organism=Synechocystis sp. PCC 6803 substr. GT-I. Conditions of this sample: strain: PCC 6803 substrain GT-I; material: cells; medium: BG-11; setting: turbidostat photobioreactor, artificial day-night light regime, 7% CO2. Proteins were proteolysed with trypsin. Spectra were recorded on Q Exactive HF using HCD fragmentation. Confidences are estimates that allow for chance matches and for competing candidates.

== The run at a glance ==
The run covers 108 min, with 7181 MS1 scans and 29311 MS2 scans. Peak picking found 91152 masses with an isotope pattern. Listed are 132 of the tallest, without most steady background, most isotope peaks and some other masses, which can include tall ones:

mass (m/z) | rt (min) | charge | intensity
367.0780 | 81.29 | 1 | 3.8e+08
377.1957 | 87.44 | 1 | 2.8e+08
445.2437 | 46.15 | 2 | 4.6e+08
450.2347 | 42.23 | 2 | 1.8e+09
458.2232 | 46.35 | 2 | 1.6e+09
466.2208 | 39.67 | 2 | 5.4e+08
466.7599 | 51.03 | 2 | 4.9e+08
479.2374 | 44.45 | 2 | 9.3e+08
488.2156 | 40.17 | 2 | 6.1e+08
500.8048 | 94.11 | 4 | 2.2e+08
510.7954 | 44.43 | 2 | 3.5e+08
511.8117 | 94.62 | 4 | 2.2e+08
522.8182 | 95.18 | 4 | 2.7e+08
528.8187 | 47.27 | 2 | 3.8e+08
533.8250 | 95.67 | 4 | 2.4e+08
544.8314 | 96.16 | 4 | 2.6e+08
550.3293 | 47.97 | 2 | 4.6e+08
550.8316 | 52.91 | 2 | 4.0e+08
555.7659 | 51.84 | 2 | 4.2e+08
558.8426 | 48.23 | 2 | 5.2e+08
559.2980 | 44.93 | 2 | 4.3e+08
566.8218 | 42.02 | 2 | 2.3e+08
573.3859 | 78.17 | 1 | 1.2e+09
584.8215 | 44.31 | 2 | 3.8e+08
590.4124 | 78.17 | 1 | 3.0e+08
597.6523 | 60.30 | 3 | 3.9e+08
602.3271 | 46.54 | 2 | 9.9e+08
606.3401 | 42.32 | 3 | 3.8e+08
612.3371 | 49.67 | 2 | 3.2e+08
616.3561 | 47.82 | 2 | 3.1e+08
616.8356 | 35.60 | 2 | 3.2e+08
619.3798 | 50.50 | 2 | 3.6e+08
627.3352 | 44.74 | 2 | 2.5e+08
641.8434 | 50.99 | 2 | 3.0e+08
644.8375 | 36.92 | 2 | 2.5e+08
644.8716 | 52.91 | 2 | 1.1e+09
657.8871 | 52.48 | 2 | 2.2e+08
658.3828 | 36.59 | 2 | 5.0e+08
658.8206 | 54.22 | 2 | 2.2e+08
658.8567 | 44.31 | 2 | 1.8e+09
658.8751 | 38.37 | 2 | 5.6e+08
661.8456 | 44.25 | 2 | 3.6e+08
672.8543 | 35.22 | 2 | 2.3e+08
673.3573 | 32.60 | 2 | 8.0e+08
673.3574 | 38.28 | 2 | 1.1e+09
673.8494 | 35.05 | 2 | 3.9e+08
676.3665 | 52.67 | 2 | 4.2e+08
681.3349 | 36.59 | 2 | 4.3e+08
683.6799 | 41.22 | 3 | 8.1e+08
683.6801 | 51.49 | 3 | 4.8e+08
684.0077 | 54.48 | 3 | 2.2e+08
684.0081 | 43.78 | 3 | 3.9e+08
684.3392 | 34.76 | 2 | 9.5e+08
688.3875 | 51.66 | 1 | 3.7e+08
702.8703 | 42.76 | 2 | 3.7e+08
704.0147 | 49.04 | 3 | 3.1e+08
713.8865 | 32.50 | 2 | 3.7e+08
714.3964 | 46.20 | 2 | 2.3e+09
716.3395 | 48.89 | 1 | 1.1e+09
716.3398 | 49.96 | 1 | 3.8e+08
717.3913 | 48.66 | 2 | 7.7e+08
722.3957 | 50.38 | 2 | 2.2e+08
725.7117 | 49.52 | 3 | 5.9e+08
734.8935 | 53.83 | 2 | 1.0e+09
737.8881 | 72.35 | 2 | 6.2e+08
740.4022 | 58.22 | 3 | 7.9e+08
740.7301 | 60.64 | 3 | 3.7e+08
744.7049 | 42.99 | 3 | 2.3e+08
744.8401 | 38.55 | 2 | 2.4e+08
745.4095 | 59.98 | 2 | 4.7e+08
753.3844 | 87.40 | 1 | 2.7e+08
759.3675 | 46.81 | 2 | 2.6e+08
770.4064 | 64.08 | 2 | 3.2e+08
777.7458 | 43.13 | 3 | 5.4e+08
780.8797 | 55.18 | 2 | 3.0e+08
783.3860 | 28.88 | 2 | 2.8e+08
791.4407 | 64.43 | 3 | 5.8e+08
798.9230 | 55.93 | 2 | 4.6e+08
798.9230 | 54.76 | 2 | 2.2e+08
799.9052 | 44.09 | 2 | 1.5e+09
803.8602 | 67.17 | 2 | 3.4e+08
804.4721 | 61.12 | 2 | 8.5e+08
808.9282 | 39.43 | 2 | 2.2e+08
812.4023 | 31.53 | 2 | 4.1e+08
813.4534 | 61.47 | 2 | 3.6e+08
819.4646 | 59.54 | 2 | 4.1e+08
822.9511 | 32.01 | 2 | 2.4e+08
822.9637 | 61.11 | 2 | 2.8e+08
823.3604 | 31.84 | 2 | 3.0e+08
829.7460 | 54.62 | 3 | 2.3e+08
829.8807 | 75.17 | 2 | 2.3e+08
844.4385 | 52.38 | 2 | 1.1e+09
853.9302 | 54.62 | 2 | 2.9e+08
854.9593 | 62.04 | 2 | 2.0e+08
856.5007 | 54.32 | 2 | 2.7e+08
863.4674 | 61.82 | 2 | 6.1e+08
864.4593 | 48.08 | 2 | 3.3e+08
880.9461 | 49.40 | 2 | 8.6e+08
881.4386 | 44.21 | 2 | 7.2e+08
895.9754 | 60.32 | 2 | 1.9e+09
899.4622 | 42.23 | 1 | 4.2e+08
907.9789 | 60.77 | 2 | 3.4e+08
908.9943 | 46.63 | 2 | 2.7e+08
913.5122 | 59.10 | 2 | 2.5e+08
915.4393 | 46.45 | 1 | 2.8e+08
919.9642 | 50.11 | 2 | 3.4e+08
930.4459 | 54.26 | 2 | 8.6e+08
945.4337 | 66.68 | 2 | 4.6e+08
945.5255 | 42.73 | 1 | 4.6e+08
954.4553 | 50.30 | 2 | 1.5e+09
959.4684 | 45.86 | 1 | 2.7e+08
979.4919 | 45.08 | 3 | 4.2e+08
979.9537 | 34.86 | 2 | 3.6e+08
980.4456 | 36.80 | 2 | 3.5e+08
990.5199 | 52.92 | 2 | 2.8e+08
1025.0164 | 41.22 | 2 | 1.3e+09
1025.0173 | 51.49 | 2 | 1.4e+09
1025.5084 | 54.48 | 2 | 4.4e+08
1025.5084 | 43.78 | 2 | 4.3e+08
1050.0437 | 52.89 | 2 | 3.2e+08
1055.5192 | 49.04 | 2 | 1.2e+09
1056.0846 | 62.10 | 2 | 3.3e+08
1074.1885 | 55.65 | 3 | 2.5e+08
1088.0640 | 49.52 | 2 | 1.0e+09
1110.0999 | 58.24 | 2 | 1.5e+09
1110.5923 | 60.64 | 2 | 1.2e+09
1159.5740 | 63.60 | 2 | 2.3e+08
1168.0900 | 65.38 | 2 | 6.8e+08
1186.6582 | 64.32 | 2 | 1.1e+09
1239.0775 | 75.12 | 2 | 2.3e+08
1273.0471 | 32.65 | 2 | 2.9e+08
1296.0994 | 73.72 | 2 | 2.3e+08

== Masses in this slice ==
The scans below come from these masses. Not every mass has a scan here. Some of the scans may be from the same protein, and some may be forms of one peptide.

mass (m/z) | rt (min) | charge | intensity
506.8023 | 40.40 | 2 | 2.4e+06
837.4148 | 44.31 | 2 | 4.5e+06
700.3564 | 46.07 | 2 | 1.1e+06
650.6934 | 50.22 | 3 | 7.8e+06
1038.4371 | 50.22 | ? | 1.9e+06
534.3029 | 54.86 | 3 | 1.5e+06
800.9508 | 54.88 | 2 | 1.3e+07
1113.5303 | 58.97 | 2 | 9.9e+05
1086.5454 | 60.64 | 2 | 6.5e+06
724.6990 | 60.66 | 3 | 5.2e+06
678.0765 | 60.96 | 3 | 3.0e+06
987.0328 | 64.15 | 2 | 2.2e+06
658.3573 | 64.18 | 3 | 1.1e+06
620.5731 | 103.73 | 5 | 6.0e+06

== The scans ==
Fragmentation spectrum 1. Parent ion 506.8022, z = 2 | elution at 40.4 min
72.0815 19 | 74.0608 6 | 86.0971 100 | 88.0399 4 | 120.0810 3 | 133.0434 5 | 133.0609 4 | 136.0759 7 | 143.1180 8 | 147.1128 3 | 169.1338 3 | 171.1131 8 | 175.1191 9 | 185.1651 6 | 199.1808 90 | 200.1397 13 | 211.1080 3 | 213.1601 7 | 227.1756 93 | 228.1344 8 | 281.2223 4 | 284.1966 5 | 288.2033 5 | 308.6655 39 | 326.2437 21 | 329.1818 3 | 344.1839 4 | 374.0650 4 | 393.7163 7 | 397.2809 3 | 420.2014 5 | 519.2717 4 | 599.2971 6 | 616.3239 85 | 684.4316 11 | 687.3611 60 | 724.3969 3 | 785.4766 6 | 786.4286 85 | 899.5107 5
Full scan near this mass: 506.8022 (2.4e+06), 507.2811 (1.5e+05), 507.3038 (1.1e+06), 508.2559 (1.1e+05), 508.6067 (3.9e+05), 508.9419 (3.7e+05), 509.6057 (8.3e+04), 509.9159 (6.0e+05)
Marked peaks: 175.1191 -> y1 +R, 420.2014 -> y3 +NM, 519.2717 -> y4 +V, 616.3239 -> y5 +P, 308.6655 -> y5++, 687.3611 -> y6 +A, 344.1839 -> y6++, 786.4286 -> y7 +V, 393.7163 -> y7++, 899.5107 -> y8 +L, 227.1756 -> b2 +LL, 326.2437 -> b3 +V, 397.2809 -> b4 +A, 599.2971 -> y5-NH3, 199.1808 -> a2, 143.1180 -> internal VA-CO, 171.1131 -> internal VA, 185.1651 -> internal LV-CO, 213.1601 -> internal LV, 284.1966 -> internal LVA, 72.0815 -> V immonium, 86.0971 -> L/I immonium
Peptide: LLVAPVNMR
Est. probability: 99%
Source protein: Polyphosphate kinase (ppk, Q55898)

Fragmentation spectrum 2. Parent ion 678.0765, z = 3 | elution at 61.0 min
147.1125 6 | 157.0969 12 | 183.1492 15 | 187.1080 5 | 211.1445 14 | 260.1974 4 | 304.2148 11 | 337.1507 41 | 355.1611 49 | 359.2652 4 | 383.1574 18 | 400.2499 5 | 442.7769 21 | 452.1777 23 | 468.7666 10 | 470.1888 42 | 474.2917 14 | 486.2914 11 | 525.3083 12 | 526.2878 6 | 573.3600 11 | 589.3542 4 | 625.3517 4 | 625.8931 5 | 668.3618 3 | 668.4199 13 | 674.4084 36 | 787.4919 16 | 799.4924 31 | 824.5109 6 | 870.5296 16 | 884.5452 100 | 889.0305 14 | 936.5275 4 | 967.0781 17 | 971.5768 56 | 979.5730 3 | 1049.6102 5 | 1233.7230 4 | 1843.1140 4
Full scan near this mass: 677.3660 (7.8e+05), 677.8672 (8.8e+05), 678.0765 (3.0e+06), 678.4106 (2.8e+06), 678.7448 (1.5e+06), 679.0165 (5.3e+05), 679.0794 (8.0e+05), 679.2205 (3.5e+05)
Marked peaks: 147.1125 -> y1 +K, 589.3542 -> y5, 799.4924 -> y7 +PL, 400.2499 -> y7++, 870.5296 -> y8 +A, 824.5109 -> y15++, 889.0305 -> y16++ +E, 967.0781 -> y18++ +GV, 157.0969 -> b2 +VG, 936.5275 -> b9, 468.7666 -> b9++, 1049.6102 -> b10 +L, 525.3083 -> b10++, 1233.7230 -> b12 +LA, 787.4919 -> y14-NH3++
Peptide: VGVEGRPIQLLAPLIELSK
Est. probability: 99%
Source protein: 7-cyano-7-deazaguanine synthase (queC, Q55468)

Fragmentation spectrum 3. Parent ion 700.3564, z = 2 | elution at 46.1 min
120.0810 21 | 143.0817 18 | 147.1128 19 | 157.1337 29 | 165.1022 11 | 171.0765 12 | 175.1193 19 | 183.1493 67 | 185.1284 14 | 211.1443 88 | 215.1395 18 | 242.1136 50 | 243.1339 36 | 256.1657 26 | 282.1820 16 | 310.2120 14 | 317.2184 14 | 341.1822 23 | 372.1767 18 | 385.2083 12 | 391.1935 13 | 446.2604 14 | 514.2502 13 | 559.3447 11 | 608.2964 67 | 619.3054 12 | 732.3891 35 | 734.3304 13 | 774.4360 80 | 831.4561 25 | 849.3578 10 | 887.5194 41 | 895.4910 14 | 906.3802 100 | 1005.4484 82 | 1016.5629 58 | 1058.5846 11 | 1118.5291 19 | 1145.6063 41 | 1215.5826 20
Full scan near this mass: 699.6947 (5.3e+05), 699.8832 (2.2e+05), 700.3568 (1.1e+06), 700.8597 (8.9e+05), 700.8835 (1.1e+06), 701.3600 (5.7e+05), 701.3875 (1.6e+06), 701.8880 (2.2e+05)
Marked peaks: 175.1193 -> y1 +R, 391.1935 -> y3 +TD, 619.3054 -> y5 +ID, 734.3304 -> y6 +D, 849.3578 -> y7 +D, 906.3802 -> y8 +G, 1005.4484 -> y9 +V, 1118.5291 -> y10 +L, 1215.5826 -> y11 +P, 608.2964 -> y11++, 185.1284 -> b2 +AL, 282.1820 -> b3 +P, 157.1337 -> a2, 310.2120 -> internal PLV
Peptide: ALPLVGDDIDTDR
Est. probability: 99%
Source protein: 3-isopropylmalate dehydratase small subunit (leuD, P74207)
Probably co-isolated: AALEEISQLEAVK [z=2] - 143.0817 -> b2, 147.1128 -> y1, 256.1657 -> b3, 317.2184 -> y3, 385.2083 -> b4, 446.2604 -> y4, 514.2502 -> b5, 559.3447 -> y5, 774.4360 -> y7, 887.5194 -> y8, 1016.5629 -> y9, 1145.6063 -> y10

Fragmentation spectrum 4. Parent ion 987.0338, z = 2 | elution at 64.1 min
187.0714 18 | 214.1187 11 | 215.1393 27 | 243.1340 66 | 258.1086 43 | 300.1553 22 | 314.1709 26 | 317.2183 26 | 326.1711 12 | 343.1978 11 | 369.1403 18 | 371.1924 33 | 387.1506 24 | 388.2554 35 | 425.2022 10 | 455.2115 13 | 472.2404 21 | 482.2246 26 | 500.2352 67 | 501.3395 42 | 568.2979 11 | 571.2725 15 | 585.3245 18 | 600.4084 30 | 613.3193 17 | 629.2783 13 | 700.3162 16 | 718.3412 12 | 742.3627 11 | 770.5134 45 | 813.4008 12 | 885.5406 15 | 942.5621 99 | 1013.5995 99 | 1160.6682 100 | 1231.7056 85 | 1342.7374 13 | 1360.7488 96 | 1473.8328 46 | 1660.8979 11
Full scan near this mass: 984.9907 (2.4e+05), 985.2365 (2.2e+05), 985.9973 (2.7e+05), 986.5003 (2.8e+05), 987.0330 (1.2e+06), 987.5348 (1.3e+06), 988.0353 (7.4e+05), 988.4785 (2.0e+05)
Marked peaks: 317.2183 -> y3 +GLK, 388.2554 -> y4 +A, 501.3395 -> y5 +L, 600.4084 -> y6 +V, 770.5134 -> y8 +GI, 885.5406 -> y9 +D, 942.5621 -> y10 +G, 1013.5995 -> y11 +A, 1160.6682 -> y12 +F, 1231.7056 -> y13 +A, 1360.7488 -> y14 +E, 1473.8328 -> y15 +I, 243.1340 -> b2 +LE, 314.1709 -> b3 +A, 371.1924 -> b4 +G, 500.2352 -> b5 +E, 613.3193 -> b6 +I, 742.3627 -> b7 +E, 813.4008 -> b8 +A, 1342.7374 -> y14-H2O, 482.2246 -> b5-H2O, 215.1393 -> a2, 343.1978 -> a4, 472.2404 -> a5, 585.3245 -> a6, 187.0714 -> internal GE, 258.1086 -> internal EAG, 300.1553 -> internal GEI, 387.1506 -> internal EAGE
Peptide: LEAGEIEAFAGDGIVLAGLK
Est. probability: 99%
Source protein: Sll0224 protein (sll0224, P72707)

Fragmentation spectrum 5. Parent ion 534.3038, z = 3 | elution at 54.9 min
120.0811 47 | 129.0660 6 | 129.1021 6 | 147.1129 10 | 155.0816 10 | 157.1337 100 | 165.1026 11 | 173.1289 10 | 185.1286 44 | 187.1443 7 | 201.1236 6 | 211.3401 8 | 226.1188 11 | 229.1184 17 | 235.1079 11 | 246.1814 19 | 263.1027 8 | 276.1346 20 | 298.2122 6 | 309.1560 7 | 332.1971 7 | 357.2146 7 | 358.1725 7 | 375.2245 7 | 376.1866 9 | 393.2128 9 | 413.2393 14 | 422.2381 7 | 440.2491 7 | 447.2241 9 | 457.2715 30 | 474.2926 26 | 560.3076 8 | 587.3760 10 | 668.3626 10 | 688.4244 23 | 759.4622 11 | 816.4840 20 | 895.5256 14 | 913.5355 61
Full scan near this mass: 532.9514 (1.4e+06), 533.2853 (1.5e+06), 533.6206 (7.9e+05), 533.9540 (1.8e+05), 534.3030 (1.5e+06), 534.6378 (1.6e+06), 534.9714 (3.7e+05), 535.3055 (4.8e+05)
Marked peaks: 147.1129 -> y1 +K, 246.1814 -> y2 +V, 375.2245 -> y3 +E, 474.2926 -> y4 +V, 587.3760 -> y5 +I, 688.4244 -> y6 +T, 759.4622 -> y7 +A, 816.4840 -> y8 +G, 913.5355 -> y9 +P, 457.2715 -> y9++, 185.1286 -> b2 +AI, 298.2122 -> b3 +L, 413.2393 -> b4 +D, 560.3076 -> b5 +F, 129.1021 -> y1-H2O, 357.2146 -> y3-H2O, 895.5256 -> y9-H2O, 157.1337 -> a2, 129.0660 -> internal GA, 155.0816 -> internal PG, 201.1236 -> internal LD-CO, 226.1188 -> internal QP, 229.1184 -> internal LD, 235.1079 -> internal DF-CO, 263.1027 -> internal DF, 276.1346 -> internal FQ, 376.1866 -> internal LDF, 440.2491 -> internal PGATI, 120.0811 -> F immonium
Peptide: AILDFQPGATIVEVK
Est. probability: 99%
Source protein: Sll0224 protein (sll0224, P72707)

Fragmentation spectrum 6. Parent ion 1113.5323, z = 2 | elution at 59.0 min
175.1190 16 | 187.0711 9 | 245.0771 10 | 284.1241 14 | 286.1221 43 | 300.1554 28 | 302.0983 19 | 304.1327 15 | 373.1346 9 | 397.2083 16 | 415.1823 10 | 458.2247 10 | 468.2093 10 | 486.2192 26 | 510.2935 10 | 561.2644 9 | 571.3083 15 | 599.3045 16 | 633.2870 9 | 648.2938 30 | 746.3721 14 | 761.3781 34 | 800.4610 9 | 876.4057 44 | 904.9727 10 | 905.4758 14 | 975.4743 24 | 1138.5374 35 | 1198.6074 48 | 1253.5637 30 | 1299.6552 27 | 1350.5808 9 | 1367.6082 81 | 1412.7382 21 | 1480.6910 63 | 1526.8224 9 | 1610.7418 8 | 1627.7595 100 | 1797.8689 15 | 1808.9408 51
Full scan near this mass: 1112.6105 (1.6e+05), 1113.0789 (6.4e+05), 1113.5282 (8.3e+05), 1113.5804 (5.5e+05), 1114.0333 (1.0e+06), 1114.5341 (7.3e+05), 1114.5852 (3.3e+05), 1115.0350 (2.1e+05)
Marked peaks: 175.1190 -> y1 +R, 561.2644 -> y4 +QEE, 648.2938 -> y5 +S, 761.3781 -> y6 +L, 876.4057 -> y7 +D, 975.4743 -> y8 +V, 1138.5374 -> y9 +Y, 1253.5637 -> y10 +D, 1367.6082 -> y11 +N, 1480.6910 -> y12 +L, 1627.7595 -> y13 +F, 1797.8689 -> y15 +GI, 300.1554 -> b3 +LAD, 486.2192 -> b5 +EG, 599.3045 -> b6 +I, 746.3721 -> b7 +F, 1350.5808 -> y11-NH3, 1610.7418 -> y13-NH3, 468.2093 -> b5-H2O, 458.2247 -> a5, 571.3083 -> a6, 187.0711 -> internal AD, 245.0771 -> internal DE, 302.0983 -> internal DEG, 373.1346 -> internal ADEG, 415.1823 -> internal DEGI
Peptide: LADEGIFLNDYVDLSQEER
Est. probability: 99%
Source protein: Polyphosphate kinase (ppk, Q55898)

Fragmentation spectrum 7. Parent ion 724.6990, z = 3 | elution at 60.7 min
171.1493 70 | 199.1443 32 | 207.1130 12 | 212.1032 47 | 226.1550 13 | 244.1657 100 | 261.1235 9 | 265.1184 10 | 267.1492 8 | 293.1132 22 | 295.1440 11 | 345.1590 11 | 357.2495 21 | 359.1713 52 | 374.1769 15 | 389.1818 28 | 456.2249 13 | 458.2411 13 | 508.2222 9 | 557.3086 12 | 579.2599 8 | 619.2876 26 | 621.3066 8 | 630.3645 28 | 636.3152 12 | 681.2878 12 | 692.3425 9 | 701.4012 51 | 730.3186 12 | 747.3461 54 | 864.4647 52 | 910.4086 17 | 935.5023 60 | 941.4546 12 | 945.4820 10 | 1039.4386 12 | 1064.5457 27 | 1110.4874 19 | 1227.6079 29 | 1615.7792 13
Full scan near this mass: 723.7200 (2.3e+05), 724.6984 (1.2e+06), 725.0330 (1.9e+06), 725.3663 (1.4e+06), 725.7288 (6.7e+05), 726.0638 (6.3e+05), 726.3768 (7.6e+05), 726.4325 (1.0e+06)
Marked peaks: 244.1657 -> y2 +PK, 357.2495 -> y3 +L, 630.3645 -> y5 +C(+57.02)L, 701.4012 -> y6 +A, 864.4647 -> y7 +Y, 935.5023 -> y8 +A, 1064.5457 -> y9 +E, 1227.6079 -> y10 +Y, 1615.7792 -> y13 +PYQ, 199.1443 -> b2 +VV, 557.3086 -> b5 +PNF, 945.4820 -> b8 +PYQ, 226.1550 -> y2-H2O, 171.1493 -> a2, 212.1032 -> internal PN, 261.1235 -> internal PY, 265.1184 -> internal YE-CO, 293.1132 -> internal YE, 345.1590 -> internal AC(+57.02)L, 359.1713 -> internal PNF, 389.1818 -> internal PYQ, 456.2249 -> internal PNFP, 458.2411 -> internal VPNF, 508.2222 -> internal YAC(+57.02)L, 619.2876 -> internal PNFPY, 681.2878 -> internal PYQYE, 747.3461 -> internal PNFPYQ
Peptide: VVPNFPYQYEAYAC(+57.02)LLPK
Est. probability: 99%
Source protein: Sll0224 protein (sll0224, P72707)

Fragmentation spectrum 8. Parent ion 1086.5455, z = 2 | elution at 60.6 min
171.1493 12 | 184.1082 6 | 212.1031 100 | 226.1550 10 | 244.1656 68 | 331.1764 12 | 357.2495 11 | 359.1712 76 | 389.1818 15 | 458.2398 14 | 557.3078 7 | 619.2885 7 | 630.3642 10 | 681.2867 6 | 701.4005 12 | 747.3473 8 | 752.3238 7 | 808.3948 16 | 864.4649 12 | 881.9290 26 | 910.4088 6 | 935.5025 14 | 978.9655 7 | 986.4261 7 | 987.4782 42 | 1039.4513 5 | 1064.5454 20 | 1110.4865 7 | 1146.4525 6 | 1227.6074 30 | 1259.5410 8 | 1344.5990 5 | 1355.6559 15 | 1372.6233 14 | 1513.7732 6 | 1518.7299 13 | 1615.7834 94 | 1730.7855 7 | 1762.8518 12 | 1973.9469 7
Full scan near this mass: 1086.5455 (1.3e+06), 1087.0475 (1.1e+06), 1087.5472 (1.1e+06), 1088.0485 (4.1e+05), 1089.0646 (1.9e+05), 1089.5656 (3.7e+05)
Same neutral mass as scan 7, at another charge and at about the same time. Shared peaks include that scan's y3, y5, y6, y7, y8, y9, y10 and y13.
Marked peaks: 244.1656 -> y2 +PK, 357.2495 -> y3 +L, 630.3642 -> y5 +C(+57.02)L, 701.4005 -> y6 +A, 864.4649 -> y7 +Y, 935.5025 -> y8 +A, 1064.5454 -> y9 +E, 1227.6074 -> y10 +Y, 1355.6559 -> y11 +Q, 1518.7299 -> y12 +Y, 1615.7834 -> y13 +P, 808.3948 -> y13++, 1762.8518 -> y14 +F, 881.9290 -> y14++, 1973.9469 -> y16 +PN, 987.4782 -> y16++, 557.3078 -> b5, 226.1550 -> y2-H2O, 978.9655 -> y16-NH3++, 171.1493 -> a2, 184.1082 -> internal PN-CO, 212.1031 -> internal PN, 359.1712 -> internal PNF, 389.1818 -> internal PYQ, 458.2398 -> internal VPNF, 619.2885 -> internal PNFPY, 681.2867 -> internal PYQYE, 747.3473 -> internal PNFPYQ, 752.3238 -> internal PYQYEA
Peptide: VVPNFPYQYEAYAC(+57.02)LLPK
Est. probability: 99%
Source protein: Sll0224 protein (sll0224, P72707)

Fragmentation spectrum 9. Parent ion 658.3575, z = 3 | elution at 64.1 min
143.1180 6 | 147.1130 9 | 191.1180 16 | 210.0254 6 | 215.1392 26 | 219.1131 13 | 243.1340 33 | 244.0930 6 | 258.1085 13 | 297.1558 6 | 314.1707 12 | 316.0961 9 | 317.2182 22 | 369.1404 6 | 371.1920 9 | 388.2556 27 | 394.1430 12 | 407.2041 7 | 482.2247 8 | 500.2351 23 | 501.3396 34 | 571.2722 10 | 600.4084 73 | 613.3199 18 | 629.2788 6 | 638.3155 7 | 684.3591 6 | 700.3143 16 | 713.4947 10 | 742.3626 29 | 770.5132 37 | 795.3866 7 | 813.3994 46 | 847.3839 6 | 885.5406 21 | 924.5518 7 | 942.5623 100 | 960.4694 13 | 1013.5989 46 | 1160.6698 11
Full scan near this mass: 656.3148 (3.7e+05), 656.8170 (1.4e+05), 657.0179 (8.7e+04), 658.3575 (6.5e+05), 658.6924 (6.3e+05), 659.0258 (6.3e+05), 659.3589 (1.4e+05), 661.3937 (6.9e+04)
The same neutral mass as scan 4, at another charge and at about the same time. Recurring here: scan 4's y4, y5, y6, y8, y9, y10, y11 and y12.
Marked peaks: 147.1130 -> y1 +K, 317.2182 -> y3 +GL, 388.2556 -> y4 +A, 501.3396 -> y5 +L, 600.4084 -> y6 +V, 713.4947 -> y7 +I, 770.5132 -> y8 +G, 885.5406 -> y9 +D, 942.5623 -> y10 +G, 1013.5989 -> y11 +A, 1160.6698 -> y12 +F, 243.1340 -> b2 +LE, 314.1707 -> b3 +A, 371.1920 -> b4 +G, 500.2351 -> b5 +E, 613.3199 -> b6 +I, 742.3626 -> b7 +E, 813.3994 -> b8 +A, 960.4694 -> b9 +F, 924.5518 -> y10-H2O, 482.2247 -> b5-H2O, 795.3866 -> b8-H2O, 215.1392 -> a2, 191.1180 -> internal AF-CO, 219.1131 -> internal AF, 244.0930 -> internal AGD, 258.1085 -> internal EAG
Peptide: LEAGEIEAFAGDGIVLAGLK
Est. probability: 99%
Source protein: Sll0224 protein (sll0224, P72707)

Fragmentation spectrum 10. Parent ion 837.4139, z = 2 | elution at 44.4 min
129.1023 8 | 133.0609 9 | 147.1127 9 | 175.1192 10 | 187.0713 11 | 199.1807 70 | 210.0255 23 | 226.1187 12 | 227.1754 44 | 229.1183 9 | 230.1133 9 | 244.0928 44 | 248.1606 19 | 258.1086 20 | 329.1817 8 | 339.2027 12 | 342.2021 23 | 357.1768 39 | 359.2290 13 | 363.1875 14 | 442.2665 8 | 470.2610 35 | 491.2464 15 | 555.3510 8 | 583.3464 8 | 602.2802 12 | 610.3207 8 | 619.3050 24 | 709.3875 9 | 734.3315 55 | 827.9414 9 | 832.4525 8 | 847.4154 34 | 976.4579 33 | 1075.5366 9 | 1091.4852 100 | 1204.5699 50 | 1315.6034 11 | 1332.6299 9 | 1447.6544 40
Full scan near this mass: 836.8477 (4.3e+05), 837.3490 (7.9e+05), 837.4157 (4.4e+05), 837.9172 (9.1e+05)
Marked peaks: 147.1127 -> y1 +K, 248.1606 -> y2 +T, 363.1875 -> y3 +D, 491.2464 -> y4 +Q, 619.3050 -> y5 +Q, 734.3315 -> y6 +D, 847.4154 -> y7 +I, 976.4579 -> y8 +E, 1091.4852 -> y9 +D, 1204.5699 -> y10 +L, 1332.6299 -> y11 +Q, 1447.6544 -> y12 +D, 227.1754 -> b2 +LL, 342.2021 -> b3 +D, 470.2610 -> b4 +Q, 583.3464 -> b5 +L, 129.1023 -> y1-H2O, 602.2802 -> y5-NH3, 1315.6034 -> y11-NH3, 199.1807 -> a2, 442.2665 -> a4, 555.3510 -> a5, 229.1183 -> internal LD, 244.0928 -> internal DQ, 357.1768 -> internal LDQ
Peptide: LLDQLDEIDQQDTK
Est. probability: 99%
Source protein: Sll1062 protein (sll1062, P72635)

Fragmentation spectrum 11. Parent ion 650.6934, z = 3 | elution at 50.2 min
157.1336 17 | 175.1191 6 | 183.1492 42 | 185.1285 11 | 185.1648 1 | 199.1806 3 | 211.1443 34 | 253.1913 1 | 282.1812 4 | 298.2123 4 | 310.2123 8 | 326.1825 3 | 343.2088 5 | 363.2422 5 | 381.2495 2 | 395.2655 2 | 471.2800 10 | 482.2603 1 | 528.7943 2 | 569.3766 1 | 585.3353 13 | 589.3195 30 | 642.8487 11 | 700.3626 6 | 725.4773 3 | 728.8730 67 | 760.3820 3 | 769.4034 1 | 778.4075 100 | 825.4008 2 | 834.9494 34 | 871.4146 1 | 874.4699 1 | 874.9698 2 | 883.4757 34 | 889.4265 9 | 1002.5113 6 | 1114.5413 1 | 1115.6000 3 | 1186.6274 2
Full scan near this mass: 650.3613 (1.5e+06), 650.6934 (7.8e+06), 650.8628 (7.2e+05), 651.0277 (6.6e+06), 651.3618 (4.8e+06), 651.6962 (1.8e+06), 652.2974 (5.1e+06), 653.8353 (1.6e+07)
Compared with scan 3, the neutral mass is about 550.36 Da heavier. Shared peaks include that scan's b2, b3 and y1. Shifted by that mass, divided by the ion's charge: that scan's y11++ to 883.4757 (y16++ here).
Marked peaks: 175.1191 -> y1 +R, 343.2088 -> y3 +PA, 569.3766 -> y5 +II, 725.4773 -> y6 +R, 363.2422 -> y6++, 471.2800 -> y8++ +TD, 528.7943 -> y9++ +D, 585.3353 -> y10++ +I, 642.8487 -> y11++ +D, 700.3626 -> y12++ +D, 728.8730 -> y13++ +G, 778.4075 -> y14++ +V, 834.9494 -> y15++ +L, 883.4757 -> y16++ +P, 589.3195 -> y16+++, 185.1285 -> b2 +AL, 282.1812 -> b3 +P, 395.2655 -> b4 +L, 326.1825 -> y3-NH3, 769.4034 -> y14-H2O++, 874.4699 -> y16-H2O++, 874.9698 -> y16-NH3++, 157.1336 -> a2, 183.1492 -> internal LP-CO, 211.1443 -> internal LP, 310.2123 -> internal PLV, 482.2603 -> internal PLVGD
Peptide: ALPLVGDDIDTDRIIPAR
Est. probability: 99%
Source protein: 3-isopropylmalate dehydratase small subunit (leuD, P74207)

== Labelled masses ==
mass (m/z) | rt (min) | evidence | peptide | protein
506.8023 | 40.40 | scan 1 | LLVAPVNMR | ppk
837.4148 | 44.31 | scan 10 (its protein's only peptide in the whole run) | LLDQLDEIDQQDTK | Sll1062 protein (P72635) (rests on one peptide)
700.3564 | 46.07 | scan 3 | ALPLVGDDIDTDR | leuD
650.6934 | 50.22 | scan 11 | ALPLVGDDIDTDRIIPAR | leuD
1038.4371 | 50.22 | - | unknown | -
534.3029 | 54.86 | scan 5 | AILDFQPGATIVEVK | Sll0224 protein (P72707)
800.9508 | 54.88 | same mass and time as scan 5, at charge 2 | AILDFQPGATIVEVK | Sll0224 protein (P72707)
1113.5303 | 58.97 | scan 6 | LADEGIFLNDYVDLSQEER | ppk
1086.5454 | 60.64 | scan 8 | VVPNFPYQYEAYAC(+57.02)LLPK | Sll0224 protein (P72707)
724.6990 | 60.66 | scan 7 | VVPNFPYQYEAYAC(+57.02)LLPK | Sll0224 protein (P72707)
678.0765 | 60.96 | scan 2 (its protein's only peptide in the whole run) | VGVEGRPIQLLAPLIELSK | queC (rests on one peptide)
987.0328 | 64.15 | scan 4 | LEAGEIEAFAGDGIVLAGLK | Sll0224 protein (P72707)
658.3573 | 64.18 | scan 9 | LEAGEIEAFAGDGIVLAGLK | Sll0224 protein (P72707)
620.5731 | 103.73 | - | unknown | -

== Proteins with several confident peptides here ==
- Scans 1 and 6: 2 peptides of Polyphosphate kinase (ppk, Q55898). These scans cover residues 117-135 and 536-544 of its 728 residues.
- Scans 3 and 11: 2 peptides of 3-isopropylmalate dehydratase small subunit (leuD, P74207). These scans cover residues 11-28 of its 200 residues.
- Scans 4, 5, 7, 8 and 9: 3 peptides of Sll0224 protein (sll0224, P72707). These scans cover residues 160-174, 183-202 and 213-230 of its 298 residues.